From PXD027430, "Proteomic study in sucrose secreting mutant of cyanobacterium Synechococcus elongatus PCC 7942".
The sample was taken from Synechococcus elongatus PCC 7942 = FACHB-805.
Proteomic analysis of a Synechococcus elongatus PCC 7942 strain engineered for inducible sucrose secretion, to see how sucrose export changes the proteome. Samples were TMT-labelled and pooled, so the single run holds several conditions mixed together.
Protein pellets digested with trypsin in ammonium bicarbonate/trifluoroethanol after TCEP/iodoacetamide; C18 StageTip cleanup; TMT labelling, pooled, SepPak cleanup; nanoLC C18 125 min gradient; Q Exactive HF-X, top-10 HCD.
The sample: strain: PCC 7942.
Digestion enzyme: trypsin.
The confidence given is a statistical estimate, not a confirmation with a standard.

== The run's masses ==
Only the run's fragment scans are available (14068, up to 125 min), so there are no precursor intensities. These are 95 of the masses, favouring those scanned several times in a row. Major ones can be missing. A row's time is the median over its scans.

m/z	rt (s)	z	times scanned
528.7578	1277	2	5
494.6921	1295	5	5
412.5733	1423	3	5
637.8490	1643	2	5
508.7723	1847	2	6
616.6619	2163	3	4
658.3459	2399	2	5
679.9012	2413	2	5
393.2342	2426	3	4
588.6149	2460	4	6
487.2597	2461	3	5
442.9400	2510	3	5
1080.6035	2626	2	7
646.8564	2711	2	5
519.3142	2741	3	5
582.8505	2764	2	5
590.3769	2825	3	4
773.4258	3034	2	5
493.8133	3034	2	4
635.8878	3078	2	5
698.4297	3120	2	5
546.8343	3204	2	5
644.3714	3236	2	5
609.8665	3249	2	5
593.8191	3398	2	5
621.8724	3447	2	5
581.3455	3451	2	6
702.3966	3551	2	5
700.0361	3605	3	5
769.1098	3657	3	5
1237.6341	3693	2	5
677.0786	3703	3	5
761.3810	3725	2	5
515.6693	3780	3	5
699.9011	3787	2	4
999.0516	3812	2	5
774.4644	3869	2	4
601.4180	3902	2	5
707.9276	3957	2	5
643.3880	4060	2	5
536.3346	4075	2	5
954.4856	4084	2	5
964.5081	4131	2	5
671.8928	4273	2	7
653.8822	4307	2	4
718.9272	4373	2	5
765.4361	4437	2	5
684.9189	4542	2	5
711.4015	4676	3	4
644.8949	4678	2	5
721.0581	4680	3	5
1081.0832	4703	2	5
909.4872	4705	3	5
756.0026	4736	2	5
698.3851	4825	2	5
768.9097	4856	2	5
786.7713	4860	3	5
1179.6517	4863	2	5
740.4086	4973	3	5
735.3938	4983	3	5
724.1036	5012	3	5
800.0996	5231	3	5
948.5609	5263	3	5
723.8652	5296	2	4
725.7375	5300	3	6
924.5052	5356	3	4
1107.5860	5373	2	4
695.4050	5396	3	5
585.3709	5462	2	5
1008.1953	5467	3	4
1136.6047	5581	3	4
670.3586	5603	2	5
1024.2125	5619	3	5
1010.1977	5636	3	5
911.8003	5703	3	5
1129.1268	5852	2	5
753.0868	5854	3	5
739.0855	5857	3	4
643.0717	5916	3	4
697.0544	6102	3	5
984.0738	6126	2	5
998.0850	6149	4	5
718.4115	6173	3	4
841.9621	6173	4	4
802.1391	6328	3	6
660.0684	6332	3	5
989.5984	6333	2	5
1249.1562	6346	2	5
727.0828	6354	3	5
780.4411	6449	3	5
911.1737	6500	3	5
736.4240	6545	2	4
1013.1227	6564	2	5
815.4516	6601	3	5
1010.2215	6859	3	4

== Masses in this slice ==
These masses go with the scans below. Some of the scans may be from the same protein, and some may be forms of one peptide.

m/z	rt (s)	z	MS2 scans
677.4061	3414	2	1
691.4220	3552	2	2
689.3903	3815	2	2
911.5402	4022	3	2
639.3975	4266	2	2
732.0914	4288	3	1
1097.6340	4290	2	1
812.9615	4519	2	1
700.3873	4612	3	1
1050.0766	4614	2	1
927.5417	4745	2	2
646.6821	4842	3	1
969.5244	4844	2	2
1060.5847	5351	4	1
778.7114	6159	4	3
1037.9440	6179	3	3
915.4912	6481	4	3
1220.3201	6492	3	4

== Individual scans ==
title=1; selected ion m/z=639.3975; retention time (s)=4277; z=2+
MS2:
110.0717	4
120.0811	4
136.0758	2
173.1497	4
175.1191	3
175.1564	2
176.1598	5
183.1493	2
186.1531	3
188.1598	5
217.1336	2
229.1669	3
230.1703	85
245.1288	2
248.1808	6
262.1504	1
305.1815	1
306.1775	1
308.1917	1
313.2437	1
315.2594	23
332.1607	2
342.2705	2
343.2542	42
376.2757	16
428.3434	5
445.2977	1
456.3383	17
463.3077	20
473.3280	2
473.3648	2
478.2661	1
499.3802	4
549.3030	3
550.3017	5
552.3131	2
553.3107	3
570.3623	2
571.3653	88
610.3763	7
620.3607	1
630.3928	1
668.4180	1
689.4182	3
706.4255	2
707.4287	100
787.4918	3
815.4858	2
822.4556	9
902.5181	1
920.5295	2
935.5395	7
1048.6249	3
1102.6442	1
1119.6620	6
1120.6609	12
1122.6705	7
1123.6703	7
Assignments: immonium F = 120.08 | int(PF-CO) = 217.13 | tag ion = 230.17 | int(PF) = 245.13 | a1 = 315.26 | int(PFS) = 332.16 | b1 = 343.25 | y1 = 376.28 | a2 = 428.34 | y2-H2O = 445.30 | b2 = 456.34 | y2 = 463.31 | b3 = 571.37 | y3 = 610.38 | precursor-H2O(2+) = 630.39 | b4 = 668.42 | y4-H2O = 689.42 | y4 = 707.43 | a5 = 787.49 | b5 = 815.49 | y5 = 822.46 | b6 = 902.52 | y6 = 935.54
Matches:
1. [+229.1629]-LLDPFSK[+229.1629] - 0.99
From: Secretion protein HlyD (Synpcc7942_2368, Q31KM1)

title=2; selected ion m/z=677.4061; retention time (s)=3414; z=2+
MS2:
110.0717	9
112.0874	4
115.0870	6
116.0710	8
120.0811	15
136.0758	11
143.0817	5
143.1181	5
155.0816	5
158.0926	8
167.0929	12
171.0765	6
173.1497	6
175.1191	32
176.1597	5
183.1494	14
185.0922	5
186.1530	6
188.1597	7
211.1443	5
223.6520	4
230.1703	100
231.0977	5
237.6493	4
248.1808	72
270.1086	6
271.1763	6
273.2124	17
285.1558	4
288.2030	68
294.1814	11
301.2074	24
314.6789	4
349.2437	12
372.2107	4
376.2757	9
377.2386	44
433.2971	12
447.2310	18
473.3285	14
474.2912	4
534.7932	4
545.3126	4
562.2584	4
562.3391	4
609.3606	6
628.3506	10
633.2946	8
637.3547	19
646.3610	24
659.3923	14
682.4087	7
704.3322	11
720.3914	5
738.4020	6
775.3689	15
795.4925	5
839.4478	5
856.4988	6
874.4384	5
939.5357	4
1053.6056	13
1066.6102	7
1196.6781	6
Assignments: immonium R-NH3 = 112.09 | y1-NH3 = 158.09 | y1 = 175.12 | tag ion = 230.17 | y2-NH3 = 271.18 | a1 = 273.21 | int(ING) = 285.16 | y2 = 288.20 | b1 = 301.21 | b5 = 682.41 | b6 = 795.49 | y10 = 1053.61 | b9 = 1066.61
Matches:
1. [+229.1629]-APINGLVGDIR - 0.99
From: Secretion protein HlyD (Synpcc7942_2368, Q31KM1)

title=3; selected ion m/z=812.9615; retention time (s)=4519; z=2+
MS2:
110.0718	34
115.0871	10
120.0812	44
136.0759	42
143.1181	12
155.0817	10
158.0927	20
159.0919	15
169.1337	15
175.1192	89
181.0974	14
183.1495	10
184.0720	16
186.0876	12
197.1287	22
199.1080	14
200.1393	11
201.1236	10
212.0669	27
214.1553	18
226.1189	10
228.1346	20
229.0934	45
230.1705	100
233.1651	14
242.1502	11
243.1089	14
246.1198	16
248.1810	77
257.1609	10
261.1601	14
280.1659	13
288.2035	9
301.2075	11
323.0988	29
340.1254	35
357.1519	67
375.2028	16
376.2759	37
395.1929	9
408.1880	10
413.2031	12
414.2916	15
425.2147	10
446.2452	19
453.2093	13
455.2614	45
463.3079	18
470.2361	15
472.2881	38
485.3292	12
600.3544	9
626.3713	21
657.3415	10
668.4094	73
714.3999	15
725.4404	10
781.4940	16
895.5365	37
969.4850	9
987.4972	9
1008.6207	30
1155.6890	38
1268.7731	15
Assignments: immonium F = 120.08 | y1-NH3 = 158.09 | int(PV-CO) = 169.13 | y1 = 175.12 | int(PT-H2O) = 181.10 | int(PV) = 197.13 | int(PT) = 199.11 | int(IN-CO) = 200.14 | int(TV) = 201.12 | b2-NH3 = 212.07 | int(QL-CO) = 214.16 | int(IN) = 228.13 | b2 = 229.09 | int(LF-CO) = 233.17 | int(QL) = 242.15 | int(NQ) = 243.11 | y2-NH3 = 257.16 | int(LF) = 261.16 | b3-NH3 = 340.13 | b3 = 357.15 | int(FIN) = 375.20 | b4-NH3 = 453.21 | y4-NH3 = 455.26 | b4 = 470.24 | y4 = 472.29 | y11-NH3(2+) = 626.37 | y6 = 668.41 | y7 = 781.49 | y8 = 895.54 | y9 = 1008.62 | y10 = 1155.69 | y11 = 1268.77
Matches:
1. NNQLFINIPVPTVR - 0.99
From: Secretion protein HlyD (Synpcc7942_2368, Q31KM1)

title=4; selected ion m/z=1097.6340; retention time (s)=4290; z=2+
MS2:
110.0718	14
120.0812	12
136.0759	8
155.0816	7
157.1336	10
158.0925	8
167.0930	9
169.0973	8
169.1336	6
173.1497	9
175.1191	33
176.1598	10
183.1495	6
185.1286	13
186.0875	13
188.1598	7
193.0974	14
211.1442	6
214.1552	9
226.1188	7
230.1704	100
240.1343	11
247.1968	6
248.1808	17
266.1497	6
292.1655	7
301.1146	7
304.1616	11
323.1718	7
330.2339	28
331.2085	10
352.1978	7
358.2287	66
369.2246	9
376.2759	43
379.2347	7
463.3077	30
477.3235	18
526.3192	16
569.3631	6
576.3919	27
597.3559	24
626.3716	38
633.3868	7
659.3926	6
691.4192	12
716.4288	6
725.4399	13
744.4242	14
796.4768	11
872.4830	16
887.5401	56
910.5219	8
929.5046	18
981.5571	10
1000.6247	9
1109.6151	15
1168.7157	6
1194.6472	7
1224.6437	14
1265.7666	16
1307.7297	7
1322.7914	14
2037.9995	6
Assignments: immonium F = 120.08 | int(GP) = 155.08 | int(AL-CO) = 157.13 | int(QG-CO) = 158.09 | int(PA) = 169.10 | int(LP-CO) = 183.15 | int(AL) = 185.13 | int(QG) = 186.09 | int(LP) = 211.14 | tag ion = 230.17 | int(PAA) = 240.13 | int(PPA) = 266.15 | int(GPPA) = 323.17 | a1 = 330.23 | b1 = 358.23 | y1 = 376.28 | int(PPAL) = 379.23 | y2 = 477.32 | b3 = 526.32 | a4 = 569.36 | y3 = 576.39 | b4 = 597.36 | y10(2+) = 633.39 | y4 = 691.42 | a5 = 716.43 | b5 = 744.42 | b6 = 872.48 | y6 = 887.54 | b7 = 929.50 | y7 = 1000.62 | y9 = 1168.72 | b10 = 1194.65 | y10 = 1265.77 | b11 = 1307.73 | y11 = 1322.79
Matches:
1. [+229.1629]-QPAAFQGPPALPVDVTK[+229.1629] - 0.99
From: Secretion protein HlyD (Synpcc7942_2368, Q31KM1)

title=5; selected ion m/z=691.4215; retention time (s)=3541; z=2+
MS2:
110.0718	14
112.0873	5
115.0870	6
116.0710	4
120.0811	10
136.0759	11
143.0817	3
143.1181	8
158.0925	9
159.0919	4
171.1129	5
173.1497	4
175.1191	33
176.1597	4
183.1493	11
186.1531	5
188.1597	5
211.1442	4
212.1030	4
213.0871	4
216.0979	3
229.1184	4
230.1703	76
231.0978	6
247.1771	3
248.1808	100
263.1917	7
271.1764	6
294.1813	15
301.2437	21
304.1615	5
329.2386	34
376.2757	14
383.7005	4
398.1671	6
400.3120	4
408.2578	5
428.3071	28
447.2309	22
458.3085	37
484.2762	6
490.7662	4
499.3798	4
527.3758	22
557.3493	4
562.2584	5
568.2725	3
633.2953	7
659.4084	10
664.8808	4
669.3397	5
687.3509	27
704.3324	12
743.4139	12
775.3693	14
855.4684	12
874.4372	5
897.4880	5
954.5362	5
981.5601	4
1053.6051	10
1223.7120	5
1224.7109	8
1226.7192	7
Assignments: immonium R-NH3 = 112.09 | y1-NH3 = 158.09 | y1 = 175.12 | tag ion = 230.17 | y2-NH3 = 271.18 | a1 = 301.24 | b1 = 329.24 | int(PNAD) = 398.17 | a2 = 400.31 | b2 = 428.31 | y4 = 458.31 | a3 = 499.38 | b3 = 527.38 | int(PNADGL) = 568.27 | y8 = 855.47 | y9 = 954.54 | b8 = 981.56 | y10 = 1053.61
Matches:
1. [+229.1629]-VVVPNADGLIR - 0.99
From: Secretion protein HlyD (Synpcc7942_2368, Q31KM1)

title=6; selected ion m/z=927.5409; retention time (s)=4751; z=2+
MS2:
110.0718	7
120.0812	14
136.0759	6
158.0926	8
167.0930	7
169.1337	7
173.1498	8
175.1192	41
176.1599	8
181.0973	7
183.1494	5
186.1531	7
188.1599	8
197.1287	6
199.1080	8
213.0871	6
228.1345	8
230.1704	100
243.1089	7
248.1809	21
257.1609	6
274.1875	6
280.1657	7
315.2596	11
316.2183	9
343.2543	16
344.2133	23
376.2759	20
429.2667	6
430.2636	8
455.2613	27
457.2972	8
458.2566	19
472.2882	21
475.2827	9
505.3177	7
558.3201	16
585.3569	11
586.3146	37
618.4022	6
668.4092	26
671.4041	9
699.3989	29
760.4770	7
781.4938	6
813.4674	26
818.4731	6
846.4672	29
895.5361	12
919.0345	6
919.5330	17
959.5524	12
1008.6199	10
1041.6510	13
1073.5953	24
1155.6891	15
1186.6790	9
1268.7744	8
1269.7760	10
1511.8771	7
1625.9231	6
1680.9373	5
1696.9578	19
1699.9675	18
Against scan 3, this peptide measures about 229.16 Da heavier. Recurring here: that scan's y1, y4, y6, y7, y8, y9, y10 and y11. Moved by the same mass: scan 3's b2 to 458.26, b3 to 586.31, b4 to 699.40.
Assignments: immonium F = 120.08 | y1-NH3 = 158.09 | int(PV-CO) = 169.13 | y1 = 175.12 | int(PT-H2O) = 181.10 | int(PV) = 197.13 | int(PT) = 199.11 | int(IN) = 228.13 | tag ion = 230.17 | int(NQ) = 243.11 | y2-NH3 = 257.16 | y2 = 274.19 | a1 = 316.22 | b1 = 344.21 | a2 = 430.26 | y4-NH3 = 455.26 | b2 = 458.26 | y4 = 472.29 | a3 = 558.32 | b3 = 586.31 | y6 = 668.41 | a4 = 671.40 | b4 = 699.40 | y7 = 781.49 | a5 = 818.47 | b5 = 846.47 | y8 = 895.54 | precursor-NH3(2+) = 919.03 | b6 = 959.55 | y9 = 1008.62 | b7 = 1073.60 | y10 = 1155.69 | b8 = 1186.68 | y11 = 1268.77 | y11+i = 1269.78
Matches:
1. [+229.1629]-NNQLFINIPVPTVR - 0.99
From: Secretion protein HlyD (Synpcc7942_2368, Q31KM1)

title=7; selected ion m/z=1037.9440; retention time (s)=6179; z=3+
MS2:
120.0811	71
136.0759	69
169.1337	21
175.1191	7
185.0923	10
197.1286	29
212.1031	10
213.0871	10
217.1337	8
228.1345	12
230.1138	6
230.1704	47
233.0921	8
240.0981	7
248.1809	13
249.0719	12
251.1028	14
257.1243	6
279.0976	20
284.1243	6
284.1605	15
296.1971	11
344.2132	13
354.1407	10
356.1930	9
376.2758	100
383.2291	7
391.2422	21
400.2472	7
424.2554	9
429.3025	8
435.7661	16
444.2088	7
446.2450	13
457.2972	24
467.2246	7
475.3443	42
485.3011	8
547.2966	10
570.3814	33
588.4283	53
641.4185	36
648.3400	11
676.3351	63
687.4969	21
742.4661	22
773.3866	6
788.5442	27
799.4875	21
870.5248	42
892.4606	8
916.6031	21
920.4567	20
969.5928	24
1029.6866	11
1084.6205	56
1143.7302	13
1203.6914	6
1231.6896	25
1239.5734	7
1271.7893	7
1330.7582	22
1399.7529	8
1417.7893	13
Assignments: immonium F = 120.08 | int(PV-CO) = 169.13 | int(SP) = 185.09 | int(PV) = 197.13 | int(QT-H2O) = 212.10 | int(VQ) = 228.13 | int(QT) = 230.11 | tag ion = 230.17 | int(QQ) = 257.12 | int(VSP) = 284.16 | int(PVV) = 296.20 | b1 = 344.21 | int(VQQ) = 356.19 | y1 = 376.28 | int(VSPV) = 383.23 | int(PVVQ) = 424.26 | a2 = 429.30 | b2 = 457.30 | y2 = 475.34 | b3 = 570.38 | y3 = 588.43 | b4 = 641.42 | y4 = 687.50 | b5 = 742.47 | y5 = 788.54 | b6 = 799.49 | b7 = 870.52 | y6 = 916.60 | b8 = 969.59 | y7 = 1029.69 | b9 = 1084.62 | y8 = 1143.73 | a10 = 1203.69 | b10 = 1231.69 | y9 = 1271.79 | b11 = 1330.76 | b12 = 1417.79
Matches:
1. [+229.1629]-NILATGAVDFVSPVVQQNLQTVLVK[+229.1629] - 0.99
From: Secretion protein HlyD (Synpcc7942_2368, Q31KM1)

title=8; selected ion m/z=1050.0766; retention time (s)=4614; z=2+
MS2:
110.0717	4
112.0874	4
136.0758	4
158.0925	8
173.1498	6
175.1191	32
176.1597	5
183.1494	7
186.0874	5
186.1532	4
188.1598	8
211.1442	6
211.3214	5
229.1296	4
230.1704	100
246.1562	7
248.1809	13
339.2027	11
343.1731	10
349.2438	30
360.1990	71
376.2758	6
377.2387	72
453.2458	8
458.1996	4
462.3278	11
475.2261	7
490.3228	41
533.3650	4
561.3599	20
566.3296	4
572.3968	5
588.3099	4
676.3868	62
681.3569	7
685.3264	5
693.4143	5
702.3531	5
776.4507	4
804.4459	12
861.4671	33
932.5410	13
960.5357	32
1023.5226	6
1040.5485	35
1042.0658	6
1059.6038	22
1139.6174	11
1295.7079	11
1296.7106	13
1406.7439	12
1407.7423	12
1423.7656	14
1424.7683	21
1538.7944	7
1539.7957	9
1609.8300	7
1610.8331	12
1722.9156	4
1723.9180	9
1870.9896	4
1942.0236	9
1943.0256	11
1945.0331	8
Assignments: immonium R-NH3 = 112.09 | y1-NH3 = 158.09 | y1 = 175.12 | int(PL-CO) = 183.15 | int(QG) = 186.09 | int(PL) = 211.14 | y2-NH3 = 229.13 | tag ion = 230.17 | y2 = 246.16 | int(PLQ) = 339.20 | y3-NH3 = 343.17 | a1 = 349.24 | y3 = 360.20 | b1 = 377.24 | int(PLQN) = 453.25 | y4-NH3 = 458.20 | a2 = 462.33 | y4 = 475.23 | b2 = 490.32 | a3 = 533.37 | b3 = 561.36 | int(PLQNL) = 566.33 | y5 = 588.31 | b4 = 676.39 | int(PLQNLD) = 681.36 | y6-NH3 = 685.33 | y6 = 702.35 | a5 = 776.45 | b5 = 804.45 | b6 = 861.47 | a7 = 932.54 | b7 = 960.54 | y9-NH3 = 1023.52 | y9 = 1040.55 | b8 = 1059.60 | y10 = 1139.62 | y12 = 1295.71 | y12+i = 1296.71 | y13-NH3 = 1406.74 | y13-NH3+i = 1407.74 | y13 = 1423.77 | y13+i = 1424.77 | y14 = 1538.79 | y14+i = 1539.80 | y15 = 1609.83 | y15+i = 1610.83 | y16 = 1722.92
Matches:
1. [+229.1629]-FLADQGVVPLQNLDNAR - 0.99
From: Secretion protein HlyD (Synpcc7942_2368, Q31KM1)

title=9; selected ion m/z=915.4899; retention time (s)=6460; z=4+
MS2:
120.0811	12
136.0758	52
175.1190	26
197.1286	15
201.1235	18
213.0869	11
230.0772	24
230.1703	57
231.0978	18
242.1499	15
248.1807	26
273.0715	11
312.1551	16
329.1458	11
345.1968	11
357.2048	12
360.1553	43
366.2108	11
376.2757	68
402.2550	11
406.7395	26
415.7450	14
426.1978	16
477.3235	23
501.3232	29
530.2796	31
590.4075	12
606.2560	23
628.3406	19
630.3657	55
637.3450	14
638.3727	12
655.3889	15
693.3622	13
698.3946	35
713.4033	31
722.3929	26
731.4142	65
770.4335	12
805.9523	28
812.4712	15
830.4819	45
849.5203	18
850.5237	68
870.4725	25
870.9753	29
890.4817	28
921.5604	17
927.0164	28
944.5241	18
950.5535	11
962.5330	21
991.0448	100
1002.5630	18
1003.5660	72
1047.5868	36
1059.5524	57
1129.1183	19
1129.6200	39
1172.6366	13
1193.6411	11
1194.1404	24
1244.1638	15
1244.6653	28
Assignments: immonium Y = 136.08 | y1 = 175.12 | int(TV) = 201.12 | int(ET-H2O) = 213.09 | int(ND) = 230.08 | tag ion = 230.17 | int(ET) = 231.10 | int(QI) = 242.15 | int(VND) = 329.15 | b2 = 402.26 | b3 = 501.32 | b4 = 630.37 | y11(2+) = 655.39 | y6 = 698.39 | b5-H2O = 713.40 | b5 = 731.41 | y13(2+) = 770.43 | y14(2+) = 805.95 | b6-H2O = 812.47 | b6 = 830.48 | y15(2+) = 870.47 | y15(2+)+i = 870.98 | y16(2+) = 927.02 | b7 = 944.52 | y8-NH3 = 950.55 | y17(2+) = 962.53 | y18(2+) = 991.04 | y19(2+) = 1047.59 | b8 = 1059.55 | y20(2+) = 1129.12 | y20(2+)+i = 1129.62 | b9 = 1172.64 | y21(2+) = 1193.64 | y21(2+)+i = 1194.14 | y22(2+) = 1244.16 | y22(2+)+i = 1244.67
Matches:
1. [+229.1629]-ATVETVNDLTEYLGALEATEQTILRPQIQGR - 0.99
From: Secretion protein HlyD (Synpcc7942_2368, Q31KM1)

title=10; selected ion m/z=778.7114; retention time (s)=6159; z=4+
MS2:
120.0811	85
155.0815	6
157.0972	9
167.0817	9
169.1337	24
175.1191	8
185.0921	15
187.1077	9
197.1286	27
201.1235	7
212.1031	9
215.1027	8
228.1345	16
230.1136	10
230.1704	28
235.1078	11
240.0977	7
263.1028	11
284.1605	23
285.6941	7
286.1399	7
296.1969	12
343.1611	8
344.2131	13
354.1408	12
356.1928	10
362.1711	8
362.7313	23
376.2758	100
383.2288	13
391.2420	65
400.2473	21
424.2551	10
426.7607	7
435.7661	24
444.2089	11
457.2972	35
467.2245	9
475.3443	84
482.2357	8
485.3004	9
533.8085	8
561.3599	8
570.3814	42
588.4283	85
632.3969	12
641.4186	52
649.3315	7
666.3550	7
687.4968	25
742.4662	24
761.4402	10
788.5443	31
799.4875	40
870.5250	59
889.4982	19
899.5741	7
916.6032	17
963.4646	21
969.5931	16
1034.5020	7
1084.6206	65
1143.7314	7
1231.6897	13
The same neutral mass as scan 7, at another charge and at about the same time. Recurring here: that scan's b10, y1, y2, y3, y4, y5, y6 and y8.
Assignments: immonium F = 120.08 | int(SP-CO) = 157.10 | int(SP-H2O) = 167.08 | int(PV-CO) = 169.13 | int(SP) = 185.09 | int(VS) = 187.11 | int(PV) = 197.13 | int(TV) = 201.12 | int(QT-H2O) = 212.10 | int(VD) = 215.10 | int(VQ) = 228.13 | int(QT) = 230.11 | tag ion = 230.17 | int(DF-CO) = 235.11 | int(DF) = 263.10 | int(VSP) = 284.16 | int(AVD) = 286.14 | int(PVV) = 296.20 | int(GAVD) = 343.16 | b1 = 344.21 | int(VQQ) = 356.19 | int(VDF) = 362.17 | y1 = 376.28 | int(VSPV) = 383.23 | int(PVVQ) = 424.26 | b2 = 457.30 | y2 = 475.34 | b3 = 570.38 | y3 = 588.43 | b4 = 641.42 | int(PVVQQN) = 666.36 | y4 = 687.50 | b5 = 742.47 | y5 = 788.54 | b6 = 799.49 | b7 = 870.53 | y6-NH3 = 899.57 | y6 = 916.60 | b8 = 969.59 | b9 = 1084.62 | y8 = 1143.73 | b10 = 1231.69
Matches:
1. [+229.1629]-NILATGAVDFVSPVVQQNLQTVLVK[+229.1629] - 0.99
From: Secretion protein HlyD (Synpcc7942_2368, Q31KM1)

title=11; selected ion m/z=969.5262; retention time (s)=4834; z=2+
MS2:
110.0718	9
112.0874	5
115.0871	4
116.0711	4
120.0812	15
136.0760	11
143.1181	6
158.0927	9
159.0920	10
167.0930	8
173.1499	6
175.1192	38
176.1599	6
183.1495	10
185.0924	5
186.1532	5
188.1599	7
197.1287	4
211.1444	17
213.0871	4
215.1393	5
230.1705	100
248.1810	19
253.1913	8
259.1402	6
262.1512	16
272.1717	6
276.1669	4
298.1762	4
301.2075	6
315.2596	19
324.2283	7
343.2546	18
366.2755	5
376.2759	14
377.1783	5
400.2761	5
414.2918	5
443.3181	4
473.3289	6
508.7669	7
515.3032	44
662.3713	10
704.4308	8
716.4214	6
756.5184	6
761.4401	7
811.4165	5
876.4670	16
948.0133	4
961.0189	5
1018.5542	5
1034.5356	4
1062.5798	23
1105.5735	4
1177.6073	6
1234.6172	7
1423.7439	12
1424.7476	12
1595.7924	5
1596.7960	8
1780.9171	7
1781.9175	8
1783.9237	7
Assignments: immonium R-NH3 = 112.09 | immonium F = 120.08 | y1-NH3 = 158.09 | y1 = 175.12 | tag ion = 230.17 | y2-NH3 = 259.14 | y2 = 276.17 | a1 = 315.26 | b1 = 343.25 | b2 = 400.28 | b3 = 515.30 | b4 = 662.37 | y6 = 704.43 | b5 = 761.44 | b6 = 876.47 | precursor-NH3(2+) = 961.02 | b8 = 1034.54 | y10 = 1062.58 | b9 = 1105.57 | y11 = 1177.61 | b10 = 1234.62 | y13 = 1423.74 | y13+i = 1424.75 | y15 = 1595.79 | y15+i = 1596.80
Matches:
1. [+229.1629]-IGDFVDTGAELTTITR - 0.99
From: Secretion protein HlyD (Synpcc7942_2368, Q31KM1)

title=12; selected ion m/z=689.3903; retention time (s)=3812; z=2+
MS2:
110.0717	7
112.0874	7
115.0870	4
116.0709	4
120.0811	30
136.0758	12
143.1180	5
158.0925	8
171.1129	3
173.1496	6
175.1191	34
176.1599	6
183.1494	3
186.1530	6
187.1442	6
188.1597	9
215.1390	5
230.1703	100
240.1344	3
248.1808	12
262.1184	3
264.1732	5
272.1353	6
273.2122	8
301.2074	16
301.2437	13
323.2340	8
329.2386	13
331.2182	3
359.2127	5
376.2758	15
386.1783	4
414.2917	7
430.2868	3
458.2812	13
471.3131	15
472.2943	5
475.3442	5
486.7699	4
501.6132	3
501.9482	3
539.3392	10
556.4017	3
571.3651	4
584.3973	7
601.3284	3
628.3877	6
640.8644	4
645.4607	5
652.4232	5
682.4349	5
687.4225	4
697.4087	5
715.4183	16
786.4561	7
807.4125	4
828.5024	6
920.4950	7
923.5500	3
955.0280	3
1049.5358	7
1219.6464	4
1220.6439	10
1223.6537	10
Assignments: immonium R-NH3 = 112.09 | immonium F = 120.08 | y1-NH3 = 158.09 | y1 = 175.12 | tag ion = 230.17 | y2-NH3 = 272.14 | a1 = 301.24 | b1 = 329.24 | y3-NH3 = 386.18 | a2 = 430.29 | b2 = 458.28 | b3 = 571.37 | b4 = 628.39 | a5 = 687.42 | b5-H2O = 697.41 | b5 = 715.42 | y7 = 807.41 | b6 = 828.50 | y8 = 920.50 | y9 = 1049.54
Matches:
1. [+229.1629]-VELGSIFNNR - 0.99
From: Secretion protein HlyD (Synpcc7942_2368, Q31KM1)

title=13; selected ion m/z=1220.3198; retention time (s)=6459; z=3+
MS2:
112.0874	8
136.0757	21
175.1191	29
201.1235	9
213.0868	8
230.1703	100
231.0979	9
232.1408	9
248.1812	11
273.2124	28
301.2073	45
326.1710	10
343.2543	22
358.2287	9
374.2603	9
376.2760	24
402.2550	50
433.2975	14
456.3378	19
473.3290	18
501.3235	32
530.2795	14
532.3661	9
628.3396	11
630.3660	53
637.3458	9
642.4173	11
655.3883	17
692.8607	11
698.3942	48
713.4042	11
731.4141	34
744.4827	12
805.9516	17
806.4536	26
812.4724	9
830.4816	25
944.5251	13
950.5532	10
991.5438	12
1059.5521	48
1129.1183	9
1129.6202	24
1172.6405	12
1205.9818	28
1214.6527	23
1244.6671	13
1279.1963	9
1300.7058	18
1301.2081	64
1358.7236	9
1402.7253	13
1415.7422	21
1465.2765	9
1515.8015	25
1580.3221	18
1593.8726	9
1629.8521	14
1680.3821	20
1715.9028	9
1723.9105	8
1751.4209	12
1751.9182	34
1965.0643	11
Same neutral mass as scan 9, at another charge and at about the same time. Shared peaks include that scan's b7, b8, b9, y1, y6, y11(2+), y14(2+) and y20(2+).
Assignments: immonium R-NH3 = 112.09 | immonium Y = 136.08 | y1 = 175.12 | int(TV) = 201.12 | int(ET-H2O) = 213.09 | tag ion = 230.17 | int(ET) = 231.10 | y2 = 232.14 | a1 = 273.21 | b1 = 301.21 | a2 = 374.26 | b2 = 402.26 | a3 = 473.33 | b3 = 501.32 | b4 = 630.37 | y11(2+) = 655.39 | y6 = 698.39 | b5-H2O = 713.40 | b5 = 731.41 | y14(2+) = 805.95 | y14(2+)+i = 806.45 | b6-H2O = 812.47 | b6 = 830.48 | b7 = 944.53 | y8-NH3 = 950.55 | b8 = 1059.55 | y20(2+) = 1129.12 | y20(2+)+i = 1129.62 | b9 = 1172.64 | precursor-NH3(3+) = 1214.65 | y23(2+) = 1300.71 | b11 = 1402.73 | y14-NH3 = 1593.87
Matches:
1. [+229.1629]-ATVETVNDLTEYLGALEATEQTILRPQIQGR - 0.99
From: Secretion protein HlyD (Synpcc7942_2368, Q31KM1)

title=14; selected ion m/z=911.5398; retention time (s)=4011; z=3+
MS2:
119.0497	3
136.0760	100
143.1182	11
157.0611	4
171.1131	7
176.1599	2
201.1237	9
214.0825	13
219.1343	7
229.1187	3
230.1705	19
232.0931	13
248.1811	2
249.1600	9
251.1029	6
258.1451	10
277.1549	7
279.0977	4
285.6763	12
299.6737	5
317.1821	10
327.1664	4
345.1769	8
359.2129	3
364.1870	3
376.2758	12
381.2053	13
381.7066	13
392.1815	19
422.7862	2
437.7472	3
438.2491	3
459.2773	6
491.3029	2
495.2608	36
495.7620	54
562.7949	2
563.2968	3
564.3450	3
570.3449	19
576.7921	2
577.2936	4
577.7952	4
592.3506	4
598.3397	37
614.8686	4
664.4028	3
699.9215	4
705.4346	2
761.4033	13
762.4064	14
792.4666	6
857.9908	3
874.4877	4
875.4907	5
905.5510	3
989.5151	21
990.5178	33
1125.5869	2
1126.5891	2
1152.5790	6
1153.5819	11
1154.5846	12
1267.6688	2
Assignments: tag ion = 230.17 | y1 = 376.28 | b4(2+) = 422.79 | y2 = 491.30 | b7(2+) = 564.35 | y3 = 592.35 | b8(2+) = 614.87 | b9(2+) = 664.40 | b10(2+) = 699.92 | y4 = 705.43 | y5 = 792.47 | b13(2+) = 857.99 | y6 = 905.55
Matches:
1. [+229.1629]-SGLK[+229.1629]PGETVATTNLLSLTDK[+229.1629] - 0.90
From: Secretion protein HlyD (Synpcc7942_2368, Q31KM1)

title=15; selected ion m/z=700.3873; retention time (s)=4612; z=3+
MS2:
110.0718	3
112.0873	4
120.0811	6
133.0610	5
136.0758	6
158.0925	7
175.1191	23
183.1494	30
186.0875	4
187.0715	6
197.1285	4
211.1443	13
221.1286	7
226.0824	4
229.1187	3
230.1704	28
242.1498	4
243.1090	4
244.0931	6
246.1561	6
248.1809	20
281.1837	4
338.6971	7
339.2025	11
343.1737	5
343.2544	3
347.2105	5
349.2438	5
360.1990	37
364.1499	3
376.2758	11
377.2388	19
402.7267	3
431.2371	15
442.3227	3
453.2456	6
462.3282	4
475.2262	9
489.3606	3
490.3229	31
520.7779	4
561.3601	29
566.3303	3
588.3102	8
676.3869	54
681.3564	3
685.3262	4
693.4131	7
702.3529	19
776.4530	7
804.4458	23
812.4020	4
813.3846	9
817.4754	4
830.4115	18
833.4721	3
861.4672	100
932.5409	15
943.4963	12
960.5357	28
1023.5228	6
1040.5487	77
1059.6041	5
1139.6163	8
The same neutral mass as scan 8, in a different charge state and at about the same time. Recurring here: scan 8's y1, y2, y3, y4, y5, y6, y9 and y10.
Assignments: immonium R-NH3 = 112.09 | immonium F = 120.08 | y1-NH3 = 158.09 | y1 = 175.12 | int(PL-CO) = 183.15 | int(QG) = 186.09 | int(AD) = 187.07 | int(VP) = 197.13 | int(PL) = 211.14 | int(LD) = 229.12 | tag ion = 230.17 | int(LQ) = 242.15 | int(QN) = 243.11 | int(DQ) = 244.09 | y2 = 246.16 | int(PLQ) = 339.20 | y3-NH3 = 343.17 | a1 = 349.24 | y3 = 360.20 | b1 = 377.24 | int(PLQN) = 453.25 | a2 = 462.33 | y4 = 475.23 | b2 = 490.32 | y9(2+) = 520.78 | b3 = 561.36 | int(PLQNL) = 566.33 | y5 = 588.31 | b4 = 676.39 | int(PLQNLD) = 681.36 | y6-NH3 = 685.33 | y6 = 702.35 | a5 = 776.45 | b5 = 804.45 | y7-H2O = 812.40 | y7-NH3 = 813.38 | y7 = 830.41 | a6 = 833.47 | b6 = 861.47 | a7 = 932.54 | y8 = 943.50 | b7 = 960.54 | y9-NH3 = 1023.52 | y9 = 1040.55 | b8 = 1059.60 | y10 = 1139.62
Matches:
1. [+229.1629]-FLADQGVVPLQNLDNAR - 0.99
From: Secretion protein HlyD (Synpcc7942_2368, Q31KM1)

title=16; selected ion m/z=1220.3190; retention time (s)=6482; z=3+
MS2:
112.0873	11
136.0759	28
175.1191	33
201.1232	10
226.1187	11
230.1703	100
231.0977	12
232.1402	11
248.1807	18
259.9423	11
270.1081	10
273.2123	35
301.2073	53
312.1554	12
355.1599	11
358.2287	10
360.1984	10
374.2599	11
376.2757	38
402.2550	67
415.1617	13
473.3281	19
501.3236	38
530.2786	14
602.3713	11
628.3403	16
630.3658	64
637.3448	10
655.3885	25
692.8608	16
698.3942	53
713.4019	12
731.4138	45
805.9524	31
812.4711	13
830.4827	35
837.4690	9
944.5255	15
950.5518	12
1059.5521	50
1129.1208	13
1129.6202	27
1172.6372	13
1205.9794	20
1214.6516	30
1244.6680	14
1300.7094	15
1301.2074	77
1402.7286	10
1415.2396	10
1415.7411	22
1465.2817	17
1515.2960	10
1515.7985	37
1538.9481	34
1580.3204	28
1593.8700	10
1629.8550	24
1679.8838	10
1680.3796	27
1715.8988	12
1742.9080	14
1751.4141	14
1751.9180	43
The same precursor as scan 13 and at about the same time. The peaks in common include scan 13's b11, y1, y2, y6, y11(2+), y14(2+), y20(2+) and y23(2+).
Assignments: immonium R-NH3 = 112.09 | immonium Y = 136.08 | y1 = 175.12 | int(TV) = 201.12 | int(PQ) = 226.12 | tag ion = 230.17 | int(ET) = 231.10 | y2 = 232.14 | a1 = 273.21 | b1 = 301.21 | y3 = 360.20 | a2 = 374.26 | b2 = 402.26 | a3 = 473.33 | b3 = 501.32 | a4 = 602.37 | b4 = 630.37 | y11(2+) = 655.39 | y6 = 698.39 | b5-H2O = 713.40 | b5 = 731.41 | y14(2+) = 805.95 | b6-H2O = 812.47 | b6 = 830.48 | y7-NH3 = 837.47 | b7 = 944.53 | y8-NH3 = 950.55 | b8 = 1059.55 | y20(2+) = 1129.12 | y20(2+)+i = 1129.62 | b9 = 1172.64 | precursor-NH3(3+) = 1214.65 | y23(2+) = 1300.71 | b11 = 1402.73 | y25(2+) = 1415.24 | y25(2+)+i = 1415.74 | y27(2+) = 1515.30 | y30(2+) = 1679.88 | y30(2+)+i = 1680.38 | b30(2+) = 1742.91
Matches:
1. [+229.1629]-ATVETVNDLTEYLGALEATEQTILRPQIQGR - 0.99
From: Secretion protein HlyD (Synpcc7942_2368, Q31KM1)

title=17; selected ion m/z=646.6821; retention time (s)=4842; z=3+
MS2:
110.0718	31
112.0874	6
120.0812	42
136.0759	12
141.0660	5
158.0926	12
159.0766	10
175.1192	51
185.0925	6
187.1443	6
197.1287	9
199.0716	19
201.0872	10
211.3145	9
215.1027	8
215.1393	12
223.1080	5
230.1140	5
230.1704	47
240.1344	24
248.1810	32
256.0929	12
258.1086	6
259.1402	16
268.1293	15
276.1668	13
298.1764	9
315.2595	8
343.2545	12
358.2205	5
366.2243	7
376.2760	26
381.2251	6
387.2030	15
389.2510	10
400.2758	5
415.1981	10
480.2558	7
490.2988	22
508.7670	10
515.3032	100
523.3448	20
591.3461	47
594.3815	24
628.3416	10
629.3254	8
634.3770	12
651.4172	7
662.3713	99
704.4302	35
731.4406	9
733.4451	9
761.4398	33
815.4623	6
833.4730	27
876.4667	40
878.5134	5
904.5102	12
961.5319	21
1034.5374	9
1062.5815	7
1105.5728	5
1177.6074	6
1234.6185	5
Same neutral mass as scan 11, at another charge and at about the same time. Recurring here: scan 11's b8, b9, b10, y1, y2, y6, y10 and y11.
Assignments: immonium R-NH3 = 112.09 | immonium F = 120.08 | int(TG-H2O) = 141.07 | y1-NH3 = 158.09 | int(TG) = 159.08 | y1 = 175.12 | int(LT-CO) = 187.14 | int(LT-H2O) = 197.13 | int(AE) = 201.09 | int(VD) = 215.10 | int(LT) = 215.14 | int(TGA) = 230.11 | tag ion = 230.17 | int(GAE) = 258.11 | y2-NH3 = 259.14 | y2 = 276.17 | a1 = 315.26 | b1 = 343.25 | y3 = 389.25 | b2 = 400.28 | y4 = 490.30 | b3 = 515.30 | y5 = 591.35 | a4 = 634.38 | b4 = 662.37 | y6 = 704.43 | a5 = 733.45 | b5 = 761.44 | y7-H2O = 815.46 | y7 = 833.47 | b6 = 876.47 | y8 = 904.51 | y9 = 961.53 | b8 = 1034.54 | y10 = 1062.58 | b9 = 1105.57 | y11 = 1177.61 | b10 = 1234.62
Matches:
1. [+229.1629]-IGDFVDTGAELTTITR - 0.99
From: Secretion protein HlyD (Synpcc7942_2368, Q31KM1)

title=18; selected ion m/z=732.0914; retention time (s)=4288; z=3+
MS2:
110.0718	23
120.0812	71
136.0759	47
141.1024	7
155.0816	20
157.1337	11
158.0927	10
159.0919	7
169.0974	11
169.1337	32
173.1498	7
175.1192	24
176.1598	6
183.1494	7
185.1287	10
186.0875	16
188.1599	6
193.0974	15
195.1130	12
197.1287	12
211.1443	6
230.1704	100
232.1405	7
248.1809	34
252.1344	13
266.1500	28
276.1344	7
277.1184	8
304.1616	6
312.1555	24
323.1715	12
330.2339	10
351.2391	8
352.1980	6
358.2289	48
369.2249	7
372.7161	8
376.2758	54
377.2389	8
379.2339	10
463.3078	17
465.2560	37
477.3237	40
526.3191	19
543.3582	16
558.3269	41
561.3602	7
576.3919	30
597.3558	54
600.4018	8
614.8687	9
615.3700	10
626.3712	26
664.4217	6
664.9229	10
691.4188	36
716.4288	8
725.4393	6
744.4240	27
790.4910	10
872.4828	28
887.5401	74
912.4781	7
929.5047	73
Same neutral mass as scan 4, at another charge and at about the same time. The peaks in common include scan 4's b5, b6, b7, y1, y2, y3, y4 and y6.
Assignments: immonium F = 120.08 | int(PA-CO) = 141.10 | int(GP) = 155.08 | int(AL-CO) = 157.13 | int(QG-CO) = 158.09 | int(PA) = 169.10 | int(PV-CO) = 169.13 | int(LP-CO) = 183.15 | int(AL) = 185.13 | int(QG) = 186.09 | int(PP) = 195.11 | int(PV) = 197.13 | int(LP) = 211.14 | tag ion = 230.17 | int(GPP) = 252.13 | int(PPA) = 266.15 | int(FQ) = 276.13 | int(PVD) = 312.16 | int(GPPA) = 323.17 | a1 = 330.23 | b1 = 358.23 | y1 = 376.28 | int(PPAL) = 379.23 | y2 = 477.32 | b3 = 526.32 | y3 = 576.39 | b4 = 597.36 | y4 = 691.42 | a5 = 716.43 | b5 = 744.42 | y5 = 790.49 | b6 = 872.48 | y6 = 887.54 | b7-NH3 = 912.48 | b7 = 929.50
Matches:
1. [+229.1629]-QPAAFQGPPALPVDVTK[+229.1629] - 0.99
From: Secretion protein HlyD (Synpcc7942_2368, Q31KM1)

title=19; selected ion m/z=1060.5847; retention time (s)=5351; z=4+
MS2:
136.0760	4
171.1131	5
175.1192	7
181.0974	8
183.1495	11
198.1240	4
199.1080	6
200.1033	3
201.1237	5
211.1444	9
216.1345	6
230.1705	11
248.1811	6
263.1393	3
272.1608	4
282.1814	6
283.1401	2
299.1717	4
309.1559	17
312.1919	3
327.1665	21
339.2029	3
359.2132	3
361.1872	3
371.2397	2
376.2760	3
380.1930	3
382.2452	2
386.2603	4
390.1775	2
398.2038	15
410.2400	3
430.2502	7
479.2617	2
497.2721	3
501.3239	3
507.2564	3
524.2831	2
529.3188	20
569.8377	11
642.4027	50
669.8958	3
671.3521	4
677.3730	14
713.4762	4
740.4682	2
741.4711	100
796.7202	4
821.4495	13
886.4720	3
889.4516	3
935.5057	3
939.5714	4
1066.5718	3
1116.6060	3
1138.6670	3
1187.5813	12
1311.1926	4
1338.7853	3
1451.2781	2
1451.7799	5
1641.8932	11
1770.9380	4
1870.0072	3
Assignments: immonium Y = 136.08 | int(AV) = 171.11 | y1 = 175.12 | int(PT-H2O) = 181.10 | int(PL-CO) = 183.15 | int(PT) = 199.11 | int(QA) = 200.10 | int(VT) = 201.12 | int(PL) = 211.14 | tag ion = 230.17 | int(VY) = 263.14 | int(AVT) = 272.16 | int(PLA) = 282.18 | int(QAV) = 299.17 | int(PTQ-H2O) = 309.16 | int(TPL) = 312.19 | int(PTQ) = 327.17 | int(PLAG) = 339.20 | b1 = 359.21 | int(NFV) = 361.19 | int(GANF) = 390.18 | int(PTQA) = 398.20 | int(PLAGA) = 410.24 | b2 = 430.25 | int(PTQAV) = 497.27 | a3 = 501.32 | int(PLAGAN) = 524.28 | b3 = 529.32 | b4 = 642.40 | y5 = 677.37 | a5 = 713.48 | b5 = 741.47 | y12(2+) = 821.45 | y7 = 889.45 | y14(2+) = 935.51 | b7 = 939.57 | y16(2+) = 1066.57 | b9 = 1138.67 | y10 = 1187.58 | b11 = 1338.79 | y24(2+) = 1451.28 | y24(2+)+i = 1451.78 | y12 = 1641.89 | y13 = 1770.94 | y14 = 1870.01
Matches:
1. [+229.1629]-EAVLVPTQAVTPLAGANFVYVVEPK[+229.1629]PNSPDQFQVR - 0.90
From: Secretion protein HlyD (Synpcc7942_2368, Q31KM1)

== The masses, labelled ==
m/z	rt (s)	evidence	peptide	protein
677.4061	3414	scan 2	[+229.1629]-APINGLVGDIR	Secretion protein HlyD (Q31KM1)
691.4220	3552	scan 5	[+229.1629]-VVVPNADGLIR	Secretion protein HlyD (Q31KM1)
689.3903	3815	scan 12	[+229.1629]-VELGSIFNNR	Secretion protein HlyD (Q31KM1)
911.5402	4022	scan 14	[+229.1629]-SGLK[+229.1629]PGETVATTNLLSLTDK[+229.1629]	Secretion protein HlyD (Q31KM1)
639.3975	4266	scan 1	[+229.1629]-LLDPFSK[+229.1629]	Secretion protein HlyD (Q31KM1)
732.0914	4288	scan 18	[+229.1629]-QPAAFQGPPALPVDVTK[+229.1629]	Secretion protein HlyD (Q31KM1)
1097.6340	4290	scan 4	[+229.1629]-QPAAFQGPPALPVDVTK[+229.1629]	Secretion protein HlyD (Q31KM1)
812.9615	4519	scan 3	NNQLFINIPVPTVR	Secretion protein HlyD (Q31KM1)
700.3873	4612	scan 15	[+229.1629]-FLADQGVVPLQNLDNAR	Secretion protein HlyD (Q31KM1)
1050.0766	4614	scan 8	[+229.1629]-FLADQGVVPLQNLDNAR	Secretion protein HlyD (Q31KM1)
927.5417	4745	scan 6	[+229.1629]-NNQLFINIPVPTVR	Secretion protein HlyD (Q31KM1)
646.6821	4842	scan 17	[+229.1629]-IGDFVDTGAELTTITR	Secretion protein HlyD (Q31KM1)
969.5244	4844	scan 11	[+229.1629]-IGDFVDTGAELTTITR	Secretion protein HlyD (Q31KM1)
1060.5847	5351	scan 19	[+229.1629]-EAVLVPTQAVTPLAGANFVYVVEPK[+229.1629]PNSPDQFQVR	Secretion protein HlyD (Q31KM1)
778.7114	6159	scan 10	[+229.1629]-NILATGAVDFVSPVVQQNLQTVLVK[+229.1629]	Secretion protein HlyD (Q31KM1)
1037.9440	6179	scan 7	[+229.1629]-NILATGAVDFVSPVVQQNLQTVLVK[+229.1629]	Secretion protein HlyD (Q31KM1)
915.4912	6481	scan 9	[+229.1629]-ATVETVNDLTEYLGALEATEQTILRPQIQGR	Secretion protein HlyD (Q31KM1)
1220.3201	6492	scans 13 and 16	[+229.1629]-ATVETVNDLTEYLGALEATEQTILRPQIQGR	Secretion protein HlyD (Q31KM1)

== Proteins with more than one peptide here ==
- Scans 1, 2, 3, 4, 5, 6, 7, 8, 9, 10, 11, 12, 13, 14, 15, 16, 17, 18 and 19: 12 peptides of Secretion protein HlyD (Synpcc7942_2368, Q31KM1). These scans cover residues 32-79, 135-151, 182-192, 195-224, 236-278, 293-327, 331-340 and 345-364 of its 376 residues.